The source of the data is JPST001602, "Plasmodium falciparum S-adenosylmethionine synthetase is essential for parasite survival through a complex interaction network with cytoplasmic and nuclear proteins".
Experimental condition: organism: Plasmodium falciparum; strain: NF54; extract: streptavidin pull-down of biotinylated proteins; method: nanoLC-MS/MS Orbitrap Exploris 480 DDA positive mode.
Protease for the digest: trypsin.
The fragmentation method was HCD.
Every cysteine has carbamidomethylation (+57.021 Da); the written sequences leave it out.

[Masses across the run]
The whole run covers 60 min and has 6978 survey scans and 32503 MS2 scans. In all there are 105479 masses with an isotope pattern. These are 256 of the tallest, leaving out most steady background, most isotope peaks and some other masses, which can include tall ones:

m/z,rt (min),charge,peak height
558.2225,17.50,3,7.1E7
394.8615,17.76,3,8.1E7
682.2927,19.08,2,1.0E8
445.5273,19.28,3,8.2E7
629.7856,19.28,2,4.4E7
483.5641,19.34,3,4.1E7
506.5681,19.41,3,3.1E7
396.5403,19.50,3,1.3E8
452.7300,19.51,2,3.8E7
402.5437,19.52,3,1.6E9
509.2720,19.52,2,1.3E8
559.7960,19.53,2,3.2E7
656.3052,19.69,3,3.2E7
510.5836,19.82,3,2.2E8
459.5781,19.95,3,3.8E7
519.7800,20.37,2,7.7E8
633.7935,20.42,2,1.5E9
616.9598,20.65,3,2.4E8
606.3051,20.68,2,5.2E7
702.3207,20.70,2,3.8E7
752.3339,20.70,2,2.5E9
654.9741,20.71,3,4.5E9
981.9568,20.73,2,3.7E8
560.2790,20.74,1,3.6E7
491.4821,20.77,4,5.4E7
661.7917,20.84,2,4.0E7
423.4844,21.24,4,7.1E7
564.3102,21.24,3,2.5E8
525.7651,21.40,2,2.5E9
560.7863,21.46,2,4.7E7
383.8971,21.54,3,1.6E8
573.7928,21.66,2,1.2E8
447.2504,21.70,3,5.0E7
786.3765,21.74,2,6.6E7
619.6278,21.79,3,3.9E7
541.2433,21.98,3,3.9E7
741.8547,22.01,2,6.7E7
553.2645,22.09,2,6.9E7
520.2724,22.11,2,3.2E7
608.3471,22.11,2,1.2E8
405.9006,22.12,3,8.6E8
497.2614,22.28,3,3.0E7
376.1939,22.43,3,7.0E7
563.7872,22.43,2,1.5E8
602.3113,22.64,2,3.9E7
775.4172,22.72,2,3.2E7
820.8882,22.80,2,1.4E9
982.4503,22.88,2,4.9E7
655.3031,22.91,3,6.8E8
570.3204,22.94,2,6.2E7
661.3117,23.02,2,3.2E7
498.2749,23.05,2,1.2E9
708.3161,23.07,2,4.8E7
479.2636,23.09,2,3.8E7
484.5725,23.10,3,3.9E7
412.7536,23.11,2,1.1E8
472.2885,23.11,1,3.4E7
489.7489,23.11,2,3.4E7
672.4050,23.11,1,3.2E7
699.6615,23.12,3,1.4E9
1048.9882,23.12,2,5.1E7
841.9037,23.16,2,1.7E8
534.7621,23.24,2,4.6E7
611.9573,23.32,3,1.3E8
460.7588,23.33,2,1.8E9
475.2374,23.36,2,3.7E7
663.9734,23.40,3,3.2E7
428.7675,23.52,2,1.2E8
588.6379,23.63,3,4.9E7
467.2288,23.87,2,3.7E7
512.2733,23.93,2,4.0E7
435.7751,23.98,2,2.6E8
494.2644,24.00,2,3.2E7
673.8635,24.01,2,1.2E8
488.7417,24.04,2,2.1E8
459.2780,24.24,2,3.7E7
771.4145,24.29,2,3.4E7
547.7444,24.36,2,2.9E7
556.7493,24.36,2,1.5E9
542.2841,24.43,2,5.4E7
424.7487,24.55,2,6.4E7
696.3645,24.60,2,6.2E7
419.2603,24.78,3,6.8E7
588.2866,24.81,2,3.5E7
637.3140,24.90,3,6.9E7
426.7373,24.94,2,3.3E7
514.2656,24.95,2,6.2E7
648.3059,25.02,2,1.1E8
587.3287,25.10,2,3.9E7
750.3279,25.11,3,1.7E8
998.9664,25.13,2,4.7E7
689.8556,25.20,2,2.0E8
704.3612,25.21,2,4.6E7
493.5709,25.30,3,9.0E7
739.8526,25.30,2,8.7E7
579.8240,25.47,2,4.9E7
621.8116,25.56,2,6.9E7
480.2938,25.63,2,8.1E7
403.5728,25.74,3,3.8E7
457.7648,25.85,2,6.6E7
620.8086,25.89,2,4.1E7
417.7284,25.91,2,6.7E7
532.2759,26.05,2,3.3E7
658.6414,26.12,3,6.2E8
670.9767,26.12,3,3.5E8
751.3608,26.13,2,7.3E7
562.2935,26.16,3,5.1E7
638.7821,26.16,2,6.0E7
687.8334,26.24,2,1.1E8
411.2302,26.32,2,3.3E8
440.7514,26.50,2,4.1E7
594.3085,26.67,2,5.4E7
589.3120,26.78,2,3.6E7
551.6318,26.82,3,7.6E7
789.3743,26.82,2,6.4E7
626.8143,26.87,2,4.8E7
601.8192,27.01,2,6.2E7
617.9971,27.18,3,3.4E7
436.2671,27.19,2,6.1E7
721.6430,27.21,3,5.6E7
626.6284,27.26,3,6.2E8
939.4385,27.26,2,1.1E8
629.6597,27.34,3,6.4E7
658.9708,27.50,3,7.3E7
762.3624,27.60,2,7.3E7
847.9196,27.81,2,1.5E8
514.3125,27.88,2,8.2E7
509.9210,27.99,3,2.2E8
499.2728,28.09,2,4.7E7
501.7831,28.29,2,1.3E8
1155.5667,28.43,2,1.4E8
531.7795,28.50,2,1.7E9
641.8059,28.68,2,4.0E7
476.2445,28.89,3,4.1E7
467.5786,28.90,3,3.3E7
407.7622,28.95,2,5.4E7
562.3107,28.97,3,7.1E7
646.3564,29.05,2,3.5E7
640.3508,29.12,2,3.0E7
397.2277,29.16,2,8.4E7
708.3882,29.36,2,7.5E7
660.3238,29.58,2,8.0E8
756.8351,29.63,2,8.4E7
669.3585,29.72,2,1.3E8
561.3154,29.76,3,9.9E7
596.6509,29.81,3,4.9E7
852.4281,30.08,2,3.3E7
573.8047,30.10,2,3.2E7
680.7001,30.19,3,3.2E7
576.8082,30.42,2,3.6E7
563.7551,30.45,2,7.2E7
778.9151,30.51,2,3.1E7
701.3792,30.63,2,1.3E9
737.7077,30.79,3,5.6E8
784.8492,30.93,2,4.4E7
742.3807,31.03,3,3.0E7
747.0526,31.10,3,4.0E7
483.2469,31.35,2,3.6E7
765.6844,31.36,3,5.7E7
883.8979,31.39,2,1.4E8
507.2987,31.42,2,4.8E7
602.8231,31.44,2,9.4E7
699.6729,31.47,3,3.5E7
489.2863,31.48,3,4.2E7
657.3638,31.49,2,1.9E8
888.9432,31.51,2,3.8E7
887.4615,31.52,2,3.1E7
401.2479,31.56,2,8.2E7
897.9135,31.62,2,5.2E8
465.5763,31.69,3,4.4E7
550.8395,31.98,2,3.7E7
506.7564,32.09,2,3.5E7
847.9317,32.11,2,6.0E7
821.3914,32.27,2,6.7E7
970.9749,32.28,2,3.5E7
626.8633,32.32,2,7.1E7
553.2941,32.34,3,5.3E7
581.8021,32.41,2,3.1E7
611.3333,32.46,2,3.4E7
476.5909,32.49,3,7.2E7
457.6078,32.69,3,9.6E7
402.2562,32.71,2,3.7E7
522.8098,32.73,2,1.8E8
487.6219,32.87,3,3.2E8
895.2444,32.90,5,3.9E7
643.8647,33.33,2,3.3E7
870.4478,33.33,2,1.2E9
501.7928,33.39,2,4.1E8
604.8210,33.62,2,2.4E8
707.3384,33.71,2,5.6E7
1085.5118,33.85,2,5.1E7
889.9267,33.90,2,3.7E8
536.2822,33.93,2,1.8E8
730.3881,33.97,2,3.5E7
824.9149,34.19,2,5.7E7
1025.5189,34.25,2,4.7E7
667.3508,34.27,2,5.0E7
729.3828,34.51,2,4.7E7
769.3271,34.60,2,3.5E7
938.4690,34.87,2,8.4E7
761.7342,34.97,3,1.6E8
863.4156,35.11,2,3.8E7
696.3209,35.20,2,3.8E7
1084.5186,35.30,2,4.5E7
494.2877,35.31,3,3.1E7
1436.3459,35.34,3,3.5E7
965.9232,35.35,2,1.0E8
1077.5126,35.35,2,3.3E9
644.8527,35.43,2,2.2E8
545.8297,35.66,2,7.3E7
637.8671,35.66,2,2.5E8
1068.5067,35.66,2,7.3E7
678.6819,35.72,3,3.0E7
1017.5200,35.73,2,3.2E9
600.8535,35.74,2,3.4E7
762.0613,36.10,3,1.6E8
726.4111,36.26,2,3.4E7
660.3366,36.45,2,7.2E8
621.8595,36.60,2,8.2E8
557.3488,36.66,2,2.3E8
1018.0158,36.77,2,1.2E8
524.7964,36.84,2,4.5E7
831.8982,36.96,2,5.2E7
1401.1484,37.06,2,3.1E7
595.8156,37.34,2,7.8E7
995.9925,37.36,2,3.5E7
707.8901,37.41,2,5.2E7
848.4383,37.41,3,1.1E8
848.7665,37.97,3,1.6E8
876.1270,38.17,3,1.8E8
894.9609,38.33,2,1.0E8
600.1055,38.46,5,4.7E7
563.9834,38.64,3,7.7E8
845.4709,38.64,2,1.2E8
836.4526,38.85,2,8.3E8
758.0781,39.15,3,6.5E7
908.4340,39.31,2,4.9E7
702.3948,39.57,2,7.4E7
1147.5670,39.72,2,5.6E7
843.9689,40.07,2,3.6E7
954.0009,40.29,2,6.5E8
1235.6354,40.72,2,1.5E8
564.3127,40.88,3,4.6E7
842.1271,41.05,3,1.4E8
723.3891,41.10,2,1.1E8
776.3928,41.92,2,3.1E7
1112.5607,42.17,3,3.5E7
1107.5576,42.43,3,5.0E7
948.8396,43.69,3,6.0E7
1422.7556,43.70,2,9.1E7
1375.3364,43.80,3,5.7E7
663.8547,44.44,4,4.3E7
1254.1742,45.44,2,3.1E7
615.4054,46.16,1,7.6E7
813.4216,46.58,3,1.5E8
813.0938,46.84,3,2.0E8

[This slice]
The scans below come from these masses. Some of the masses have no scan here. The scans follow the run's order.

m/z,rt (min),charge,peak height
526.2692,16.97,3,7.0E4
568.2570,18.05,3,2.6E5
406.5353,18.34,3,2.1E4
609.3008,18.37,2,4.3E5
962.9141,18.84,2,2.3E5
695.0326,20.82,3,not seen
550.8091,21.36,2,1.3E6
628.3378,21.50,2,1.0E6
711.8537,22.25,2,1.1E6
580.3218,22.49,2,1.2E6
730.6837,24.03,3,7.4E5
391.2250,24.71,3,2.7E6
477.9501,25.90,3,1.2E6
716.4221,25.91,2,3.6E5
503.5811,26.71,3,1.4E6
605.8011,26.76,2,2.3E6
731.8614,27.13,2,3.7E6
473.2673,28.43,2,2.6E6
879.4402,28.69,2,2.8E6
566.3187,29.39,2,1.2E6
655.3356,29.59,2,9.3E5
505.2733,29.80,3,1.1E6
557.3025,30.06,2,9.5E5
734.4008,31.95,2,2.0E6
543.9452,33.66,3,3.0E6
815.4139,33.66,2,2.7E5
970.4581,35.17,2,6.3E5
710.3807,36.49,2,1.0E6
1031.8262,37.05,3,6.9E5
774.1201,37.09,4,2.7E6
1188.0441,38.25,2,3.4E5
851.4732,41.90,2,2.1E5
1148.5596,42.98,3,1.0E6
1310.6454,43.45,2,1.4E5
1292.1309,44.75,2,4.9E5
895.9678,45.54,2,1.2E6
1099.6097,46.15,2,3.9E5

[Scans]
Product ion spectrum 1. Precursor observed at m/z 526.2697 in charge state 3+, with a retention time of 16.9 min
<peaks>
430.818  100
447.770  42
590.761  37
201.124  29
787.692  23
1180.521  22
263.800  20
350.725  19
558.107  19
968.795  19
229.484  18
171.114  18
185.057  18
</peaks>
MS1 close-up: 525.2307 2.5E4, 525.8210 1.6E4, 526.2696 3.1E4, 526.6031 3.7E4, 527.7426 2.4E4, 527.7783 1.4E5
Peptide: AVILCDDEEEKKK [tentative, 60%]
Fragment assignments: y(9) = 1180.52, y(9) 2+ = 590.76, b(2) = 171.11

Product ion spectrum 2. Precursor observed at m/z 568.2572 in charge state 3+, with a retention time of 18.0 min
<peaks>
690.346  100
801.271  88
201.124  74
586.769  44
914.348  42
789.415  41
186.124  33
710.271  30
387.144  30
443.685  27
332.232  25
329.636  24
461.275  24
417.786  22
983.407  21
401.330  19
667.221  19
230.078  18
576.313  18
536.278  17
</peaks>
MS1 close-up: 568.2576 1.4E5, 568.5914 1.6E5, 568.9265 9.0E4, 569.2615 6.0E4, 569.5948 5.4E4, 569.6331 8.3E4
Peptide: DLDHCCLVNDEGKK [fairly confident, 90%]
Fragment assignments: y(3) = 332.23, y(4) = 461.28, y(6) = 690.35, y(7) = 789.42, b(6) = 801.27, b(7) = 914.35, a(2) = 201.12, internal-GK = 186.12, internal-ND = 230.08

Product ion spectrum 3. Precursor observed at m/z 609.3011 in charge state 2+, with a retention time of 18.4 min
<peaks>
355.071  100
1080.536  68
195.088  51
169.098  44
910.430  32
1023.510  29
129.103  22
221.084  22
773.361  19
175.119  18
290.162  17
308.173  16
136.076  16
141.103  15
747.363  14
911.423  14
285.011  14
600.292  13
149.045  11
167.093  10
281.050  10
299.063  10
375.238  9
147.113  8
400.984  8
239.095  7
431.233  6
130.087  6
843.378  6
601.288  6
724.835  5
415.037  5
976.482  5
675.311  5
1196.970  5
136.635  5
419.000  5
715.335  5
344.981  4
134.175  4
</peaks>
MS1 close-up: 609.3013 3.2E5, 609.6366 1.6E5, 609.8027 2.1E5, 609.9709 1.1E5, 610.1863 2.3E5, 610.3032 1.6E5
Peptide: HGLYNEEISR [confident, 99%]
Fragment assignments: y(1) = 175.12, y(3) = 375.24, y(6) = 747.36, y(7) = 910.43, y(8) = 1023.51, y(9) = 1080.54, b(2) = 195.09, b(3) = 308.17, b(3)-H2O = 290.16, a(2) = 167.09, prec-H2O 2+ = 600.29, Imm-Y = 136.08

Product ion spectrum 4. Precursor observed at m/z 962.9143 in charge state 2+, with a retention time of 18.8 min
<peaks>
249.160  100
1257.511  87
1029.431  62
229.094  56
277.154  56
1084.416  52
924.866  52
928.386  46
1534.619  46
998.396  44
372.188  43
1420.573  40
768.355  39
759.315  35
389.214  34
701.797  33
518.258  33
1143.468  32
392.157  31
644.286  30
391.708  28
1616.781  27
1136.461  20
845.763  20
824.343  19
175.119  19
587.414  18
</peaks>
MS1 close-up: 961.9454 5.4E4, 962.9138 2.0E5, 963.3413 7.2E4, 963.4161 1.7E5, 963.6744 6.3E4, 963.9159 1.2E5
Peptide: YLNNYNNTCSYEQNK [confident, 99%]
Fragment assignments: y(3) = 389.21, y(4) = 518.26, y(6) = 768.36, y(7) = 928.39, y(8) = 1029.43, y(9) = 1143.47, y(10) = 1257.51, y(11) = 1420.57, y(12) = 1534.62, b(2) = 277.15, y(3)-NH3 = 372.19, y(11)-H2O 2+ = 701.80, y(12)-NH3 2+ = 759.32, a(2) = 249.16, internal-NN = 229.09, internal-NNY = 392.16

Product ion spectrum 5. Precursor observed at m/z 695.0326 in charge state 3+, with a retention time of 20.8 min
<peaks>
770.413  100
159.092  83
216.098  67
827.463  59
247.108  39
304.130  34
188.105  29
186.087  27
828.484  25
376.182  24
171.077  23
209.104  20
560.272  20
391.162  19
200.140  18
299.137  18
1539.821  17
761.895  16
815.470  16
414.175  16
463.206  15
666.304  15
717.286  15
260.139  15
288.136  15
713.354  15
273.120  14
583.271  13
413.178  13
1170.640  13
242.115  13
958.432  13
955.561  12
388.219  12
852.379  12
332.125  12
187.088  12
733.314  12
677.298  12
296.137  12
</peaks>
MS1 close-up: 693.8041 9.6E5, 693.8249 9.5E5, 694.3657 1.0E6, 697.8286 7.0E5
Peptide: NTNTLPSNASQKPIQINDK [fairly confident, 90%]
Fragment assignments: y(3) = 376.18, y(7) = 827.46, y(8) = 955.56, y(10) = 1170.64, y(14) = 1539.82, y(14) 2+ = 770.41, b(2) = 216.10, y(14)-NH3 2+ = 761.90, b(4)-H2O = 413.18, a(2) = 188.11, internal-SNA = 273.12, internal-PSN = 299.14

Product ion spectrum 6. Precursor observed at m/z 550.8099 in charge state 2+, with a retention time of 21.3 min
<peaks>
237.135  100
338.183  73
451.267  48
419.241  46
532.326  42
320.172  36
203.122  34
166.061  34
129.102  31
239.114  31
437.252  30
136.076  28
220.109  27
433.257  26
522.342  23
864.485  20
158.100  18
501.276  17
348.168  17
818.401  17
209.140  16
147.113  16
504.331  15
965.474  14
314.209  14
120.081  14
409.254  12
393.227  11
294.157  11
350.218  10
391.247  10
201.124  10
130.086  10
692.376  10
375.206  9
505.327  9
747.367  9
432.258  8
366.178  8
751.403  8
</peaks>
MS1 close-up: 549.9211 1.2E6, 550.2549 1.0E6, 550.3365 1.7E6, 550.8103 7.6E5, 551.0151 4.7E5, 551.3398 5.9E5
Peptide: VHIENVYVK [confident, 99%]
Fragment assignments: y(1) = 147.11, y(6) = 751.40, y(7) = 864.49, y(8) 2+ = 501.28, b(2) = 237.14, b(3) = 350.22, b(6) = 692.38, y(1)-H2O = 129.10, y(1)-NH3 = 130.09, a(2) = 209.14, Imm-Y = 136.08
Probable co-eluting peptide: MVEEGHFAAEDVASR/3 at m/z 549.92, with y(4) = 432.26, y(7) = 747.37, y(8) = 818.40, y(9) = 965.47

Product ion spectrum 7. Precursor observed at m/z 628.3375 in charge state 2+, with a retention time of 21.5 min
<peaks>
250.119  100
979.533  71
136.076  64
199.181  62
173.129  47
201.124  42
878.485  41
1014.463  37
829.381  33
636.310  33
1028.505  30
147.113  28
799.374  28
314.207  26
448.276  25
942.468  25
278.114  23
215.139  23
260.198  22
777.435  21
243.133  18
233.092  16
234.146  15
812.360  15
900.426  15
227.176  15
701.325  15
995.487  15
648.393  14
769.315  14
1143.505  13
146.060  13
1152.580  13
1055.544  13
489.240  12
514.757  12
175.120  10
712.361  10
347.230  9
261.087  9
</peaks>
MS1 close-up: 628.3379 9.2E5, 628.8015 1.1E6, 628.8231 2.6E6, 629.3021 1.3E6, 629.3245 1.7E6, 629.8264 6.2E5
Peptide: SILIQDNNNPK [confident, 99%]
Fragment assignments: y(1) = 147.11, y(6) = 701.33, y(7) = 829.38, y(8) = 942.47, y(9) = 1055.54, b(2) = 201.12, b(3) = 314.21, y(7)-NH3 = 812.36, b(9)-NH3 = 995.49, a(2) = 173.13
Probable co-eluting peptide: IENTYFANER/2 at m/z 628.80, with y(1) = 175.12, b(2) = 243.13, y(4) = 489.24, y(5) = 636.31, y(6) = 799.37, y(7) = 900.43, y(8) = 1014.46, y(9) = 1143.51

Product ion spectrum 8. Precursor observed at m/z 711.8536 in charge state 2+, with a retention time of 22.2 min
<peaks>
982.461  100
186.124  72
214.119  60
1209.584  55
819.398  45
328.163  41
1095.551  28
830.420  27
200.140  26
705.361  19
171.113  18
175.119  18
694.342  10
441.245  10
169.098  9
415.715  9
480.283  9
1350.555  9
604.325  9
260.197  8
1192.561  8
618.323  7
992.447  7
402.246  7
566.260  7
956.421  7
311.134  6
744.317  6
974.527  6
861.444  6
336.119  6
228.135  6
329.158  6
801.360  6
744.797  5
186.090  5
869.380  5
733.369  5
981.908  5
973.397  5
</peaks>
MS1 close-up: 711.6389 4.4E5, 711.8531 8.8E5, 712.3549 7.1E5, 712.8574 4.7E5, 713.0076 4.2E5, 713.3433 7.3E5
Peptide: NVNIYNSSENIR [confident, 99%]
Fragment assignments: y(1) = 175.12, y(3) = 402.25, y(5) = 618.32, y(6) = 705.36, y(7) = 819.40, y(8) = 982.46, y(9) = 1095.55, y(10) = 1209.58, b(2) = 214.12, b(3) = 328.16, b(4) = 441.25, y(10)-NH3 = 1192.56, b(3)-NH3 = 311.13, a(2) = 186.12, internal-NI-CO = 200.14, internal-NI = 228.14

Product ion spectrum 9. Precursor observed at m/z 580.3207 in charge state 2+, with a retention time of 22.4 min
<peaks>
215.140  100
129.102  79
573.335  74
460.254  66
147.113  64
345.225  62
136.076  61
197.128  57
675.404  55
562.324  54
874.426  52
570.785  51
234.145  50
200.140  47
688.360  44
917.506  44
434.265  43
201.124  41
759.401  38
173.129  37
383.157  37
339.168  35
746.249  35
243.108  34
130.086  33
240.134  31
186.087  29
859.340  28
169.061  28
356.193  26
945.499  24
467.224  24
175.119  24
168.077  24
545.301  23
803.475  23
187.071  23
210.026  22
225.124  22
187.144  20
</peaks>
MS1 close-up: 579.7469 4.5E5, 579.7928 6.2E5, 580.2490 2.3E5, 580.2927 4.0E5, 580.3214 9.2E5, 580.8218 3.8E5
Peptide: ELNQIQSLSK [confident, 99%]
Fragment assignments: y(1) = 147.11, y(2) = 234.15, y(4) = 434.27, y(5) = 562.32, y(6) = 675.40, y(8) = 917.51, y(1)-H2O = 129.10, y(1)-NH3 = 130.09, b(2)-H2O = 225.12, b(3)-H2O = 339.17, b(4)-H2O = 467.22, a(2) = 215.14, internal-LNQ = 356.19

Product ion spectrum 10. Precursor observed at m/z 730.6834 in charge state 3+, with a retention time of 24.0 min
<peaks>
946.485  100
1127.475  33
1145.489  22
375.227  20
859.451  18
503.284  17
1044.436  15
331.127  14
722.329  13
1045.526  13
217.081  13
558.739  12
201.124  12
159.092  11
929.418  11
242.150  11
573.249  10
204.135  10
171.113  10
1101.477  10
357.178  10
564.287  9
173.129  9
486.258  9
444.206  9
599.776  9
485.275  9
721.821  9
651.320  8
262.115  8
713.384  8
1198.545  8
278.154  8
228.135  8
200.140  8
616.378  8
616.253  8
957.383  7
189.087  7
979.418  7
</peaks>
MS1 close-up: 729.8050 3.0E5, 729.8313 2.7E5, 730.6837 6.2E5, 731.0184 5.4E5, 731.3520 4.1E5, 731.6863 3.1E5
Peptide: GIQQHSYDDTVSENIQLDK [confident, 99%]
Fragment assignments: y(3) = 375.23, y(4) = 503.28, y(5) = 616.38, y(7) = 859.45, y(8) = 946.49, b(2) = 171.11, b(5) = 564.29, b(6) = 651.32, b(8) = 929.42, b(9) = 1044.44, b(10) = 1145.49, b(10) 2+ = 573.25, y(4)-H2O = 485.28, y(4)-NH3 = 486.26, y(6)-NH3 = 713.38, b(10)-H2O = 1127.48, b(13)-H2O 2+ = 721.82, internal-TV-CO = 173.13, internal-DT-CO = 189.09, internal-NI-CO = 200.14, internal-TV = 201.12, internal-DT = 217.08, internal-NI = 228.14, internal-IQ = 242.15, internal-SEN = 331.13, internal-ENI = 357.18

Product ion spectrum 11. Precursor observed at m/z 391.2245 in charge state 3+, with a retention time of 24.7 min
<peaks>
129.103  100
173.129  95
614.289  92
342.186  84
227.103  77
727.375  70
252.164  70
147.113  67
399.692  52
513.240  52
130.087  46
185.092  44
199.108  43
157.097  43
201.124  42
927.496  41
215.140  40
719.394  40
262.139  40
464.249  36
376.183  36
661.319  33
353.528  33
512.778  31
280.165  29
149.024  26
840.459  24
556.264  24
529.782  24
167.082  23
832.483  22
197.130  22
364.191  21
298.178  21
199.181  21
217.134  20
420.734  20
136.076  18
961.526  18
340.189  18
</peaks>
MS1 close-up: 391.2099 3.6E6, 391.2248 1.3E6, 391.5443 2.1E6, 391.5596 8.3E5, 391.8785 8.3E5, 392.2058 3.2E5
Peptide: LPEITDLKDK [confident, 99%]
Fragment assignments: y(1) = 147.11, y(2) = 262.14, y(4) 2+ = 252.16, y(6) = 719.39, y(7) = 832.48, y(8) = 961.53, y(9) 2+ = 529.78, y(9) 3+ = 353.53, b(3) = 340.19, y(1)-H2O = 129.10, y(1)-NH3 = 130.09, internal-PEITD = 556.26

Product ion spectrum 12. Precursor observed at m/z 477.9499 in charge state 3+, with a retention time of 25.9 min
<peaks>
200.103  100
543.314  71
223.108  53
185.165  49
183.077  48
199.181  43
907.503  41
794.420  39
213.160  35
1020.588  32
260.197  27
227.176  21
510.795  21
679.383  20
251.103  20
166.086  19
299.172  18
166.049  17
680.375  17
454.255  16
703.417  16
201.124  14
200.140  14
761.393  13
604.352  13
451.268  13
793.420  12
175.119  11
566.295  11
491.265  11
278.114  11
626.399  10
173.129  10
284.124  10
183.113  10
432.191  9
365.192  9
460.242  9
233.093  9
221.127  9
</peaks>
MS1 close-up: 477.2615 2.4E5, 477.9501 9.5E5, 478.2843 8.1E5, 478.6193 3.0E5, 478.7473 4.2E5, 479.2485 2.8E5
Peptide: AQVIILNHPGEIK [confident, 99%]
Fragment assignments: y(2) = 260.20, y(5) = 543.31, y(6) = 680.38, y(7) = 794.42, y(8) = 907.50, y(8) 2+ = 454.26, y(9) = 1020.59, y(9) 2+ = 510.80, b(2) = 200.10, b(3) = 299.17, b(2)-NH3 = 183.08, internal-VI-CO = 185.17, internal-II-CO = 199.18, internal-VI = 213.16, internal-II = 227.18, internal-PGE = 284.12, internal-LNH = 365.19

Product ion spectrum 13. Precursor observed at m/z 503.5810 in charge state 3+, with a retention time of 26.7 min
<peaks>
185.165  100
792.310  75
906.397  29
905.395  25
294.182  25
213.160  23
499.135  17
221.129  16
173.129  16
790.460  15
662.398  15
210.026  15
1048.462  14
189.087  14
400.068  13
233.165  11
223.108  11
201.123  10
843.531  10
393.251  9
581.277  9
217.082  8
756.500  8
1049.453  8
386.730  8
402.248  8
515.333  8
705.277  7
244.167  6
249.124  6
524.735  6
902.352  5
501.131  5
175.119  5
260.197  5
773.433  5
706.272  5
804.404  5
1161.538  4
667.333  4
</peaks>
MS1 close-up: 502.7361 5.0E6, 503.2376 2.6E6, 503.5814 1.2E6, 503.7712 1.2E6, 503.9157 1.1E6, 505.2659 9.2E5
Peptide: VTFIDEHEDYIK [fairly confident, 90%]
Fragment assignments: y(2) = 260.20, y(5) = 667.33, y(8) = 1048.46, y(8) 2+ = 524.74, y(9) = 1161.54, y(9) 2+ = 581.28, b(2) = 201.12, a(2) = 173.13

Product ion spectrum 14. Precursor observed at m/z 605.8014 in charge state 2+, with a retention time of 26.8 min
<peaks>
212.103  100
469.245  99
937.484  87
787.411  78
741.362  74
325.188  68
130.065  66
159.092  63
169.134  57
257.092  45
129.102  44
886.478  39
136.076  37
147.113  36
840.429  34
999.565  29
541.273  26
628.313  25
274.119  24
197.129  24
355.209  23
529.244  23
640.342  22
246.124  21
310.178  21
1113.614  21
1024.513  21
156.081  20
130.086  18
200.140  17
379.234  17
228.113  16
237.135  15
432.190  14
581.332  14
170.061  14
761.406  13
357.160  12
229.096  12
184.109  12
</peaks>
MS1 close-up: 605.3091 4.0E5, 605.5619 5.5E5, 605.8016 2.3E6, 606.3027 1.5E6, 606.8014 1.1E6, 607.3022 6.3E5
Peptide: WSPVCTAVYK [confident, 99%]
Fragment assignments: y(1) = 147.11, y(2) = 310.18, y(5) = 581.33, y(6) = 741.36, y(7) = 840.43, y(8) = 937.48, y(8) 2+ = 469.25, y(9) = 1024.51, b(2) = 274.12, y(1)-H2O = 129.10, y(1)-NH3 = 130.09, a(2) = 246.12, internal-PVC = 357.16, internal-VCTA = 432.19, internal-PVCTA = 529.24, internal-PVCTAV = 628.31, Imm-Y = 136.08, Imm-W = 159.09

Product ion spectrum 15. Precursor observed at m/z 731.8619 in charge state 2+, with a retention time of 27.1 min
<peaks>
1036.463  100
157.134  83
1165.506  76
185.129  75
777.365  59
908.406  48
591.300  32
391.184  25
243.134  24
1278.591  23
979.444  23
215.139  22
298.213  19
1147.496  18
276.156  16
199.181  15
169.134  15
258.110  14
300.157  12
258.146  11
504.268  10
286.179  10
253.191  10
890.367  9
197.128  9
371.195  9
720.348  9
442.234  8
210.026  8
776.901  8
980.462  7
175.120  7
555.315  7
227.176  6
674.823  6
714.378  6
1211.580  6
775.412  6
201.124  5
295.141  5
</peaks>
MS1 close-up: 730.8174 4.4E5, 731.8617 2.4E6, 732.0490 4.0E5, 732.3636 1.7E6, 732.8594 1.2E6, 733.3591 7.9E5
Peptide: ALIEGAMGESIDEK [confident, 99%]
Fragment assignments: y(2) = 276.16, y(3) = 391.18, y(4) = 504.27, y(5) = 591.30, y(6) = 720.35, y(7) = 777.37, y(8) = 908.41, y(9) = 979.44, y(10) = 1036.46, y(11) = 1165.51, y(12) = 1278.59, b(2) = 185.13, b(3) = 298.21, b(6) = 555.32, y(2)-H2O = 258.15, y(11)-H2O = 1147.50, a(2) = 157.13, internal-LI-CO = 199.18, internal-SI = 201.12, internal-IE-CO = 215.14, internal-LI = 227.18, internal-IE = 243.13, internal-EGA = 258.11, internal-IEG = 300.16, internal-IEGA = 371.20

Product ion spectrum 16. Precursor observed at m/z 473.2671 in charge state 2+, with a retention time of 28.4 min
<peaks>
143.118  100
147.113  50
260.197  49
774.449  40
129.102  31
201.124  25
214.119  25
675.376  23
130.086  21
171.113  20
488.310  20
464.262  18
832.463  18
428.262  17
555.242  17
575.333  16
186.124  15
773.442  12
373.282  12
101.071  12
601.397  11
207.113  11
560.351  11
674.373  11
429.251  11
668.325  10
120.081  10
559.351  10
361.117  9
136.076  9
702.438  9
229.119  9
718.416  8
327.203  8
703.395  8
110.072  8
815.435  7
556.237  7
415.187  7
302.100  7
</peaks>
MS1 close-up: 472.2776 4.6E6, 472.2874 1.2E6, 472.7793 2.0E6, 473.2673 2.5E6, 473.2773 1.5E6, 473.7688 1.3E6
Peptide: QDTLDILK [confident, 99%]
Fragment assignments: y(1) = 147.11, y(2) = 260.20, y(3) = 373.28, y(4) = 488.31, y(5) = 601.40, y(6) = 702.44, y(1)-H2O = 129.10, y(1)-NH3 = 130.09, b(5)-H2O = 555.24, b(6)-H2O = 668.33, a(1) = 101.07, prec-H2O 2+ = 464.26

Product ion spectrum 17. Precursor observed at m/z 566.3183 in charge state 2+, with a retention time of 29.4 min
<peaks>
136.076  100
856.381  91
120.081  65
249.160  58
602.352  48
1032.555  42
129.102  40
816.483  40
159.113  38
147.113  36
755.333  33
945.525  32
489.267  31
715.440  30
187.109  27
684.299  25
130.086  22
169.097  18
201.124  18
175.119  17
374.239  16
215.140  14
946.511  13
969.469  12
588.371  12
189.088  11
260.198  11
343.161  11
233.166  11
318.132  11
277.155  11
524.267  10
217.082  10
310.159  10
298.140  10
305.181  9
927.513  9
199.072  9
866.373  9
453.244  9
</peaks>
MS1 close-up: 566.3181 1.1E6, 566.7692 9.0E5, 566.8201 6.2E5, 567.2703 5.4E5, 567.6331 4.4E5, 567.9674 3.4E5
Peptide: VSETLLDNLK [confident, 99%]
Fragment assignments: y(1) = 147.11, y(2) = 260.20, y(3) = 374.24, y(4) = 489.27, y(5) = 602.35, y(6) = 715.44, y(7) = 816.48, y(8) = 945.53, y(9) = 1032.56, b(2) = 187.11, y(1)-H2O = 129.10, y(1)-NH3 = 130.09, y(8)-H2O = 927.51, b(2)-H2O = 169.10, b(3)-H2O = 298.14, a(2) = 159.11, internal-SET = 318.13, internal-LDN = 343.16
Probable co-eluting peptide: YLTACAMFR/2 at m/z 566.77, with y(1) = 175.12, b(2) = 277.16, y(4) = 524.27, y(5) = 684.30, y(6) = 755.33, y(7) = 856.38, y(8) = 969.47

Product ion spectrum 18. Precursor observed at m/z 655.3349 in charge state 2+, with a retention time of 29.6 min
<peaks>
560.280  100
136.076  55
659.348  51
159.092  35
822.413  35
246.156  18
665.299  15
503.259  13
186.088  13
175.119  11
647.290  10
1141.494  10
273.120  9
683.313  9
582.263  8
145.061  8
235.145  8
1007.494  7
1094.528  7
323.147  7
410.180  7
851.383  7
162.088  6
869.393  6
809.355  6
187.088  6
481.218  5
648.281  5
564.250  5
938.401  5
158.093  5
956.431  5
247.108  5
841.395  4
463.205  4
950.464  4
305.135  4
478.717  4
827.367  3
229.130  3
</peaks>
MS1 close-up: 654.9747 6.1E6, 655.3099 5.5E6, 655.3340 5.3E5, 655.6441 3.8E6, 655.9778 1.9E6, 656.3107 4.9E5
Peptide: SNDSYVLIDVGK [tentative, 60%]
Fragment assignments: Imm-Y = 136.08

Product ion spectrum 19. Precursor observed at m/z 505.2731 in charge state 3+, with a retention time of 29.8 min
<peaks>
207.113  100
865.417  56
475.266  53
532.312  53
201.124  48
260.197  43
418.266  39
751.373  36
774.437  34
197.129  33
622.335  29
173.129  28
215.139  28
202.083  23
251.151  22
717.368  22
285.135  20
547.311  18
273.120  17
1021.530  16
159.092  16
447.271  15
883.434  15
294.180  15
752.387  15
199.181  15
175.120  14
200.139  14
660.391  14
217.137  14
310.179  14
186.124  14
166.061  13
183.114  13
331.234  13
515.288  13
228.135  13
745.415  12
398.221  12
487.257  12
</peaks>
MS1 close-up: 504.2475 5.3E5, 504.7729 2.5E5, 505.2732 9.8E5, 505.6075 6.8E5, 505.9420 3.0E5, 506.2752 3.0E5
Peptide: ELLHFENVNSALK [confident, 99%]
Fragment assignments: y(2) = 260.20, y(3) = 331.23, y(4) = 418.27, y(5) = 532.31, y(7) = 745.42, y(9) = 1021.53, b(7) = 883.43, y(4)-NH3 2+ = 201.12, y(5)-NH3 = 515.29, b(4)-H2O = 475.27, b(5)-H2O = 622.34, b(6)-H2O = 751.37, b(7)-H2O = 865.42, a(2) = 215.14, internal-NS = 202.08, internal-LH = 251.15, internal-NSA = 273.12, internal-HF = 285.14, internal-LHF = 398.22

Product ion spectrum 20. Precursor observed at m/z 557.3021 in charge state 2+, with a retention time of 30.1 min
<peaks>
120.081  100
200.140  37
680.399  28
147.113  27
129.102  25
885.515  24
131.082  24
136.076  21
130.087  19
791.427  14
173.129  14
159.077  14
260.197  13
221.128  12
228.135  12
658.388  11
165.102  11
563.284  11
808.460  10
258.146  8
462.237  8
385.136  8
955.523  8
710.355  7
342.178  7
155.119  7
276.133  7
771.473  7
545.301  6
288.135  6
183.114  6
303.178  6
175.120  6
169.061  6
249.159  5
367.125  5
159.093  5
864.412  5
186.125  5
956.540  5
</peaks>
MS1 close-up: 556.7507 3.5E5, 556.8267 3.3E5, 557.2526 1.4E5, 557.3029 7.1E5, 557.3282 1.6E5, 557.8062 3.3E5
Peptide: SAFQGYSLLK [confident, 99%]
Fragment assignments: y(1) = 147.11, y(2) = 260.20, y(6) = 680.40, y(7) = 808.46, y(8) = 955.52, b(2) = 159.08, y(1)-H2O = 129.10, y(1)-NH3 = 130.09, y(7)-NH3 = 791.43, b(3)-H2O = 288.14, a(2) = 131.08, internal-FQ = 276.13, Imm-F = 120.08, Imm-Y = 136.08

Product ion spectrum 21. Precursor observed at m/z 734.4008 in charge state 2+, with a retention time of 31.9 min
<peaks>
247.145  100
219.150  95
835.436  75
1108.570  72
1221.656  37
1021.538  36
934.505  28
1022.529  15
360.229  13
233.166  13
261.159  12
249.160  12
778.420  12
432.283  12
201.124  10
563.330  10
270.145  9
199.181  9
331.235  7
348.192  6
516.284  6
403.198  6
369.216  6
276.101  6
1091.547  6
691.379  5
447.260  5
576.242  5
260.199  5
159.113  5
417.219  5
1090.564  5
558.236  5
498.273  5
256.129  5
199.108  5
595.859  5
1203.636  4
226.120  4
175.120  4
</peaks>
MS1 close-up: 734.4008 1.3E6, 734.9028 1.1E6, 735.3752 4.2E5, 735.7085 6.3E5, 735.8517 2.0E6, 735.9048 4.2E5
Peptide: VFLSSVGSQMTAIK [confident, 99%]
Fragment assignments: y(2) = 260.20, y(3) = 331.24, y(4) = 432.28, y(6) = 691.38, y(7) = 778.42, y(8) = 835.44, y(9) = 934.51, y(10) = 1021.54, y(11) = 1108.57, y(12) = 1221.66, b(2) = 247.15, b(3) = 360.23, b(4) = 447.26, y(11)-H2O = 1090.56, y(11)-NH3 = 1091.55, y(12)-H2O = 1203.64, b(5)-H2O = 516.28, a(2) = 219.15, internal-LS = 201.12, internal-FL-CO = 233.17, internal-FL = 261.16, internal-FLS = 348.19, internal-MTAI = 417.22

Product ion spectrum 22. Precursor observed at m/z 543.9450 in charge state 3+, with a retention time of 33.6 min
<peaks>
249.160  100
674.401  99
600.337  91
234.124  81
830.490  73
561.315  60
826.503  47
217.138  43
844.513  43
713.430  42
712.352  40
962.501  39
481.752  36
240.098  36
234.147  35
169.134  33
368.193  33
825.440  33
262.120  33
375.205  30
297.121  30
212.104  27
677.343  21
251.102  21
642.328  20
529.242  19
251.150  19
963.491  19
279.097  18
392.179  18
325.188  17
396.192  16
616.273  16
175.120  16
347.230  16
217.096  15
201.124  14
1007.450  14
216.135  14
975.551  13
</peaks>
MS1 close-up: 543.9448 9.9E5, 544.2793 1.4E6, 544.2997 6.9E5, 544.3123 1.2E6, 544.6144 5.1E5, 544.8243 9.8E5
Peptide: YLDYIHLYSDISK [confident, 99%]
Fragment assignments: y(2) = 234.15, y(3) = 347.23, y(6) = 712.35, y(7) = 825.44, y(8) = 962.50, y(8) 2+ = 481.75, y(11) 2+ = 677.34, b(3) = 392.18, y(2)-H2O = 216.14, a(2) = 249.16, internal-DYIH = 529.24

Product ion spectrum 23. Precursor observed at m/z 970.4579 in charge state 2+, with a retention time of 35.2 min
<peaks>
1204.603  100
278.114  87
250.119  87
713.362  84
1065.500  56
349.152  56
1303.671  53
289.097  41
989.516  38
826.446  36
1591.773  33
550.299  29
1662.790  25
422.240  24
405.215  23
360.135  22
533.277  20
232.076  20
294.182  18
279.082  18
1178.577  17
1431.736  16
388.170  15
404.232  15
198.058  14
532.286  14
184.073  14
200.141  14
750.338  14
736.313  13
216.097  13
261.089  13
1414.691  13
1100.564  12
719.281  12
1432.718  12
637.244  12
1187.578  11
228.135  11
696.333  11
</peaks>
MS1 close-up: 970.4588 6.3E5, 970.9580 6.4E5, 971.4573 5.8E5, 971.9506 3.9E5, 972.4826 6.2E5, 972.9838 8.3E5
Peptide: NYACQVSQYIYQQFK [confident, 99%]
Fragment assignments: y(2) = 294.18, y(3) = 422.24, y(4) = 550.30, y(5) = 713.36, y(6) = 826.45, y(7) = 989.52, y(9) = 1204.60, y(10) = 1303.67, y(11) = 1431.74, y(12) = 1591.77, y(13) = 1662.79, b(2) = 278.11, b(3) = 349.15, b(5) = 637.24, b(6) = 736.31, y(3)-H2O = 404.23, y(3)-NH3 = 405.22, y(4)-H2O = 532.29, y(4)-NH3 = 533.28, y(5)-NH3 = 696.33, y(9)-NH3 = 1187.58, y(11)-NH3 = 1414.69, b(2)-NH3 = 261.09, b(6)-NH3 = 719.28, a(2) = 250.12, internal-QV-CO = 200.14, internal-SQ = 216.10, internal-QV = 228.14, internal-AC = 232.08, internal-CQ = 289.10, internal-ACQ = 360.14

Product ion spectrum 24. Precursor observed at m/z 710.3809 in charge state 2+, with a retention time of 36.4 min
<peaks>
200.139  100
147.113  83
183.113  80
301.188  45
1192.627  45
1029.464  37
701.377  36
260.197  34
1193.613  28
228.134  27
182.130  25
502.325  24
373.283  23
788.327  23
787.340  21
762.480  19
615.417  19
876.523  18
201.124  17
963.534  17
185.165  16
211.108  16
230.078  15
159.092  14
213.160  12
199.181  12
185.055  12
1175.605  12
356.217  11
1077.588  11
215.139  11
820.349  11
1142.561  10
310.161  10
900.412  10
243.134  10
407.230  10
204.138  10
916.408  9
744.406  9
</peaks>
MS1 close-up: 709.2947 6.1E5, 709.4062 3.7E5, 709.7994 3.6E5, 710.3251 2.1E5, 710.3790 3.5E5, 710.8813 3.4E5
Peptide: QVDNSNFLEILK [confident, 99%]
Fragment assignments: y(1) = 147.11, y(2) = 260.20, y(3) = 373.28, y(4) = 502.33, y(5) = 615.42, y(6) = 762.48, y(7) = 876.52, y(9) = 1077.59, y(10) = 1192.63, b(2) = 228.13, y(10)-NH3 = 1175.61, b(2)-NH3 = 211.11, b(7)-H2O = 787.34, b(7)-NH3 = 788.33, b(8)-H2O = 900.41, b(9)-H2O = 1029.46, b(10)-H2O = 1142.56, a(2) = 200.14, prec-H2O 2+ = 701.38, internal-LE-CO = 215.14, internal-DN = 230.08, internal-LE = 243.13, internal-LEI = 356.22

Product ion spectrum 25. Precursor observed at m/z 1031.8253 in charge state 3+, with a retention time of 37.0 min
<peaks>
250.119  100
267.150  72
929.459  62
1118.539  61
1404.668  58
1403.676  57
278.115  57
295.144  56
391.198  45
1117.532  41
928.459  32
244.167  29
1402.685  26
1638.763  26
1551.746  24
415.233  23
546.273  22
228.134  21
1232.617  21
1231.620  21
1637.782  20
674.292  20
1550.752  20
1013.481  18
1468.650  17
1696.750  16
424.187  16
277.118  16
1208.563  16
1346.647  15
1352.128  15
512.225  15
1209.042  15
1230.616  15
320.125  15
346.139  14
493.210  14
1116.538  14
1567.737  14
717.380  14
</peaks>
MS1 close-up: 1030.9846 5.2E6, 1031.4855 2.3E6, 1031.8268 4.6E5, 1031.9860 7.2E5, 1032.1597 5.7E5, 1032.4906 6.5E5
Peptide: NYISSLDYLNTLEVDSLENHVHETCK [fairly confident, 90%]
Fragment assignments: y(5) = 674.29, y(12) = 1468.65, y(13) = 1567.74, y(14) = 1696.75, y(20) 2+ = 1208.56, y(23) 2+ = 1352.13, b(2) = 278.12, b(3) = 391.20, a(2) = 250.12

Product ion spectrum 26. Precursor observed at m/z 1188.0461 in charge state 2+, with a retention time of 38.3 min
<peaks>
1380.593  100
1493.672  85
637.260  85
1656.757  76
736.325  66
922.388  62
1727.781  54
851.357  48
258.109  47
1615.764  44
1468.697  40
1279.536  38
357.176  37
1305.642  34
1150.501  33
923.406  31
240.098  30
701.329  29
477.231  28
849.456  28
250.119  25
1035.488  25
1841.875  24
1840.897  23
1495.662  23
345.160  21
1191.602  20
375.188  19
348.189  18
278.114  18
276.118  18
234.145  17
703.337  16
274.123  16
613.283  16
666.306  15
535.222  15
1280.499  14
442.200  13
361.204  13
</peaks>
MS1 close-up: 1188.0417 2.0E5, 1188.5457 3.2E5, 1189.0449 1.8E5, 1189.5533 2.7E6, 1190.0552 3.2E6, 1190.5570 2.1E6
Peptide: SSTVCLAYLTEDIADVCNESK [confident, 99%]
Fragment assignments: y(2) = 234.15, y(4) = 477.23, y(5) = 637.26, y(6) = 736.33, y(7) = 851.36, y(8) = 922.39, y(9) = 1035.49, y(10) = 1150.50, y(11) = 1279.54, y(12) = 1380.59, y(13) = 1493.67, y(14) = 1656.76, y(15) = 1727.78, y(16) = 1840.90, b(3) = 276.12, b(4) = 375.19, b(5) = 535.22, b(3)-H2O = 258.11, b(4)-H2O = 357.18, b(7)-H2O = 701.33, internal-CL = 274.12, internal-CLA = 345.16, internal-LAY = 348.19

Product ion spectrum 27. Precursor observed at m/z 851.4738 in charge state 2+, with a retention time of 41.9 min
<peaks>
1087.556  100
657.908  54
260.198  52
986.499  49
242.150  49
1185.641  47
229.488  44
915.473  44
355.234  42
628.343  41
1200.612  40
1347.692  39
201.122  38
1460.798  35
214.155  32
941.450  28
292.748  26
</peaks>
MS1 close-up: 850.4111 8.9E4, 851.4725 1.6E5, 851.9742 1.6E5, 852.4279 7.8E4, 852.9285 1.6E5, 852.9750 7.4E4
Peptide: QLLFLTATWPEQVR [fairly confident, 90%]
Fragment assignments: y(5) = 628.34, y(7) = 915.47, y(8) = 986.50, y(9) = 1087.56, y(11) = 1347.69, y(12) = 1460.80, b(2) = 242.15, b(3) = 355.23, a(2) = 214.16

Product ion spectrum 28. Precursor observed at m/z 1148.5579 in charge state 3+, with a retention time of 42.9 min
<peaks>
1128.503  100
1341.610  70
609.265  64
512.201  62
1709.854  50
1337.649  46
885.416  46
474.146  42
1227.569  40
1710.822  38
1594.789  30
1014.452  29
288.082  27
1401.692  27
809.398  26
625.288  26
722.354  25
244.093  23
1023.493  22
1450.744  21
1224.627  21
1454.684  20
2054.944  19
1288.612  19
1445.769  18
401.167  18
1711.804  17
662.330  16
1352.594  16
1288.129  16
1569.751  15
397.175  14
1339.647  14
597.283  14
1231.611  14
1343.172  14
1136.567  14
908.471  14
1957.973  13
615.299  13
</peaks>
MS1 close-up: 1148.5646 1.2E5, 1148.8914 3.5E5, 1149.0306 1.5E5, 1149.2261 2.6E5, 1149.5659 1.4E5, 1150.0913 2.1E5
Peptide: ELGDDIVQGLVHLNEDQNLNVNEYISTMDR [fairly confident, 90%]
Fragment assignments: y(5) = 609.27, y(6) = 722.35, y(7) = 885.42, y(8) = 1014.45, y(9) = 1128.50, y(10) = 1227.57, y(11) = 1341.61, y(12) = 1454.68, y(17) = 2054.94, b(4)-H2O = 397.18, b(5)-H2O = 512.20, b(6)-H2O = 625.29, b(10)-NH3 = 1023.49, internal-GDD = 288.08, internal-LGDD = 401.17
Probable co-eluting peptide: NEDDIDGSINSLDVFNEIMR/2 at m/z 1148.53, with b(2) = 244.09, b(4) = 474.15, y(5) = 662.33, y(6) = 809.40, y(7) = 908.47, y(11) = 1337.65, y(12) = 1450.74, y(14) = 1594.79

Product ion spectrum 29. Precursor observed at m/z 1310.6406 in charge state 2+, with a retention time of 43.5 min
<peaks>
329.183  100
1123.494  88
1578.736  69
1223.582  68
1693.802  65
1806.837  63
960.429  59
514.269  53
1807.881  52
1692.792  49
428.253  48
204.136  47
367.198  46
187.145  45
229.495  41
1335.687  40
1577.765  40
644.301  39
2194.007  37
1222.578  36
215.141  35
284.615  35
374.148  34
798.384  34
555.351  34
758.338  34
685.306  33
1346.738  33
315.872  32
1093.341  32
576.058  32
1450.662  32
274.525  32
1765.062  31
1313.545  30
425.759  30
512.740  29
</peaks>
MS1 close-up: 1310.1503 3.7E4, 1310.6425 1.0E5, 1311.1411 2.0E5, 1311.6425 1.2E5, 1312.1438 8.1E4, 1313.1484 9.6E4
Peptide: TINVCNILDGANIVYTTDEFYGK [confident, 99%]
Fragment assignments: y(2) = 204.14, y(3) = 367.20, y(4) = 514.27, y(6) = 758.34, y(8) = 960.43, y(9) = 1123.49, y(10) = 1222.58, y(14) = 1577.77, y(15) = 1692.79, b(2) = 215.14, b(3) = 329.18, b(4) = 428.25, b(6)-NH3 = 685.31, b(7)-NH3 = 798.38, a(2) = 187.15, y(15) iso1 = 1693.80

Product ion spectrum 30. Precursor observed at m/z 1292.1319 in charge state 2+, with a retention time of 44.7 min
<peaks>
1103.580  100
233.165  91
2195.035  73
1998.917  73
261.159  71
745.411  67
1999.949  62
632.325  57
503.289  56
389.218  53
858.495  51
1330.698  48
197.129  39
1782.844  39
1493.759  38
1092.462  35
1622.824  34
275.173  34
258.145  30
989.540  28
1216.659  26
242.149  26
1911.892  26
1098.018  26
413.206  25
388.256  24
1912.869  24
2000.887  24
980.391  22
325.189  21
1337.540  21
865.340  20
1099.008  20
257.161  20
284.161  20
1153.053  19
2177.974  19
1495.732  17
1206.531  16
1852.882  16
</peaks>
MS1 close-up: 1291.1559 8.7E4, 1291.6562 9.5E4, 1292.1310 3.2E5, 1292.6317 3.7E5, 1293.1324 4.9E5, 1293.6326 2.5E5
Peptide: FLQPVSECEYNINMLLEDIQK [confident, 99%]
Fragment assignments: y(2) = 275.17, y(3) = 388.26, y(4) = 503.29, y(5) = 632.33, y(6) = 745.41, y(7) = 858.50, y(8) = 989.54, y(9) = 1103.58, y(10) = 1216.66, y(11) = 1330.70, y(12) = 1493.76, y(13) = 1622.82, y(14) = 1782.84, y(15) = 1911.89, y(16) = 1998.92, y(18) = 2195.04, y(18) 2+ = 1098.02, b(2) = 261.16, b(3) = 389.22, y(2)-H2O = 257.16, y(2)-NH3 = 258.15, y(19)-H2O 2+ = 1153.05, b(18)-H2O = 2177.97, a(2) = 233.17, internal-PV = 197.13, internal-LQ = 242.15, internal-PVS = 284.16, internal-QPV = 325.19, internal-PVSE = 413.21

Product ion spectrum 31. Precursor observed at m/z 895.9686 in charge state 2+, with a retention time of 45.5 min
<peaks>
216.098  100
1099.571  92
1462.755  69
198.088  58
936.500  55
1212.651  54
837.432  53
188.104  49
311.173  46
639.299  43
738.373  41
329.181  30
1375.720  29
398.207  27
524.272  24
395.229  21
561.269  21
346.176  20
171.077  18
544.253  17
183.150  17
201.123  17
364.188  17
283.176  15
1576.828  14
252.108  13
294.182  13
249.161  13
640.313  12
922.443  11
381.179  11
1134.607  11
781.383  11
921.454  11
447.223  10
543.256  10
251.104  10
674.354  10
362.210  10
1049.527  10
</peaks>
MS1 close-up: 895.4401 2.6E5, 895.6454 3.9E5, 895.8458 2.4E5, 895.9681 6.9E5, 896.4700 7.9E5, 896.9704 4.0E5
Peptide: NTISYLYVVVDETFK [confident, 99%]
Fragment assignments: y(2) = 294.18, y(3) = 395.23, y(4) = 524.27, y(5) = 639.30, y(6) = 738.37, y(7) = 837.43, y(8) = 936.50, y(9) = 1099.57, y(10) = 1212.65, y(11) = 1375.72, y(12) = 1462.76, b(2) = 216.10, b(3) = 329.18, b(2)-H2O = 198.09, b(3)-H2O = 311.17, b(4)-H2O = 398.21, b(5)-H2O = 561.27, b(6)-H2O = 674.35, b(10)-H2O = 1134.61, a(2) = 188.10, internal-IS = 201.12, internal-SY = 251.10, internal-ISY-H2O = 346.18, internal-YVV = 362.21, internal-ISY = 364.19

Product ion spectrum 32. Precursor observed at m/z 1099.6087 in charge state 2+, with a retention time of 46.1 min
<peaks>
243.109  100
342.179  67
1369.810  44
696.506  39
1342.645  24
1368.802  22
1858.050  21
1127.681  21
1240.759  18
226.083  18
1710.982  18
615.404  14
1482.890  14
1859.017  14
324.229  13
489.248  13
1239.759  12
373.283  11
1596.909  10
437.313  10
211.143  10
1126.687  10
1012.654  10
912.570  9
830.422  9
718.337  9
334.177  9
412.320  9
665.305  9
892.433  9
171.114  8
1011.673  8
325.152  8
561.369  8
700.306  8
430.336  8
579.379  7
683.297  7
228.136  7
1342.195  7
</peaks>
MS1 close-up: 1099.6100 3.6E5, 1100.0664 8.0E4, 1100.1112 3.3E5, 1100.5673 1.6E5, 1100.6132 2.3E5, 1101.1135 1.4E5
Peptide: NQVFNNIELDVSEPLILLK [confident, 99%]
Fragment assignments: y(3) = 373.28, y(6) = 696.51, y(8) = 912.57, y(10) = 1126.69, y(11) = 1239.76, y(12) = 1368.80, b(2) = 243.11, b(3) = 342.18, b(4) = 489.25, b(7) = 830.42, b(2)-NH3 = 226.08, b(3)-NH3 = 325.15, b(6)-NH3 = 700.31, internal-PL = 211.14, internal-QV = 228.14, internal-PLI = 324.23, internal-PLIL = 437.31

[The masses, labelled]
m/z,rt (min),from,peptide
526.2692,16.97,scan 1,AVILCDDEEEKKK (uncertain)
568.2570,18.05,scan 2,DLDHCCLVNDEGKK
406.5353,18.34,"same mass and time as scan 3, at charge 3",HGLYNEEISR
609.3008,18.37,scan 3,HGLYNEEISR
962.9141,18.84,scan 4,YLNNYNNTCSYEQNK
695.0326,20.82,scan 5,NTNTLPSNASQKPIQINDK
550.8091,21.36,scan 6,VHIENVYVK
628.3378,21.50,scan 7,SILIQDNNNPK
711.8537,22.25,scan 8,NVNIYNSSENIR
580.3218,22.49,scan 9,ELNQIQSLSK
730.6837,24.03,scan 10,GIQQHSYDDTVSENIQLDK
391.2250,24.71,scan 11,LPEITDLKDK
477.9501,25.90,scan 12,AQVIILNHPGEIK
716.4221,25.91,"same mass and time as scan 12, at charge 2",AQVIILNHPGEIK
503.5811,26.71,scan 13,VTFIDEHEDYIK
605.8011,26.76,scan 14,WSPVCTAVYK
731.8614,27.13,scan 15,ALIEGAMGESIDEK
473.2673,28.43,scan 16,QDTLDILK
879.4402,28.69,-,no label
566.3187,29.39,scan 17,VSETLLDNLK
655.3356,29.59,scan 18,SNDSYVLIDVGK (uncertain)
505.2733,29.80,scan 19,ELLHFENVNSALK
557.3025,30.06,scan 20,SAFQGYSLLK
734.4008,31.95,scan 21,VFLSSVGSQMTAIK
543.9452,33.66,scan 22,YLDYIHLYSDISK
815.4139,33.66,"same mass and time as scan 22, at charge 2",YLDYIHLYSDISK
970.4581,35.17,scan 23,NYACQVSQYIYQQFK
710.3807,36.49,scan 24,QVDNSNFLEILK
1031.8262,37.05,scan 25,NYISSLDYLNTLEVDSLENHVHETCK
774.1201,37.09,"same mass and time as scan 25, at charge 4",NYISSLDYLNTLEVDSLENHVHETCK
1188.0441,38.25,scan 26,SSTVCLAYLTEDIADVCNESK
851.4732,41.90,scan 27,QLLFLTATWPEQVR
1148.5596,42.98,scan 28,ELGDDIVQGLVHLNEDQNLNVNEYISTMDR
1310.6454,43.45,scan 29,TINVCNILDGANIVYTTDEFYGK
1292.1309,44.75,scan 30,FLQPVSECEYNINMLLEDIQK
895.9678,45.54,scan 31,NTISYLYVVVDETFK
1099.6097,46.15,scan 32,NQVFNNIELDVSEPLILLK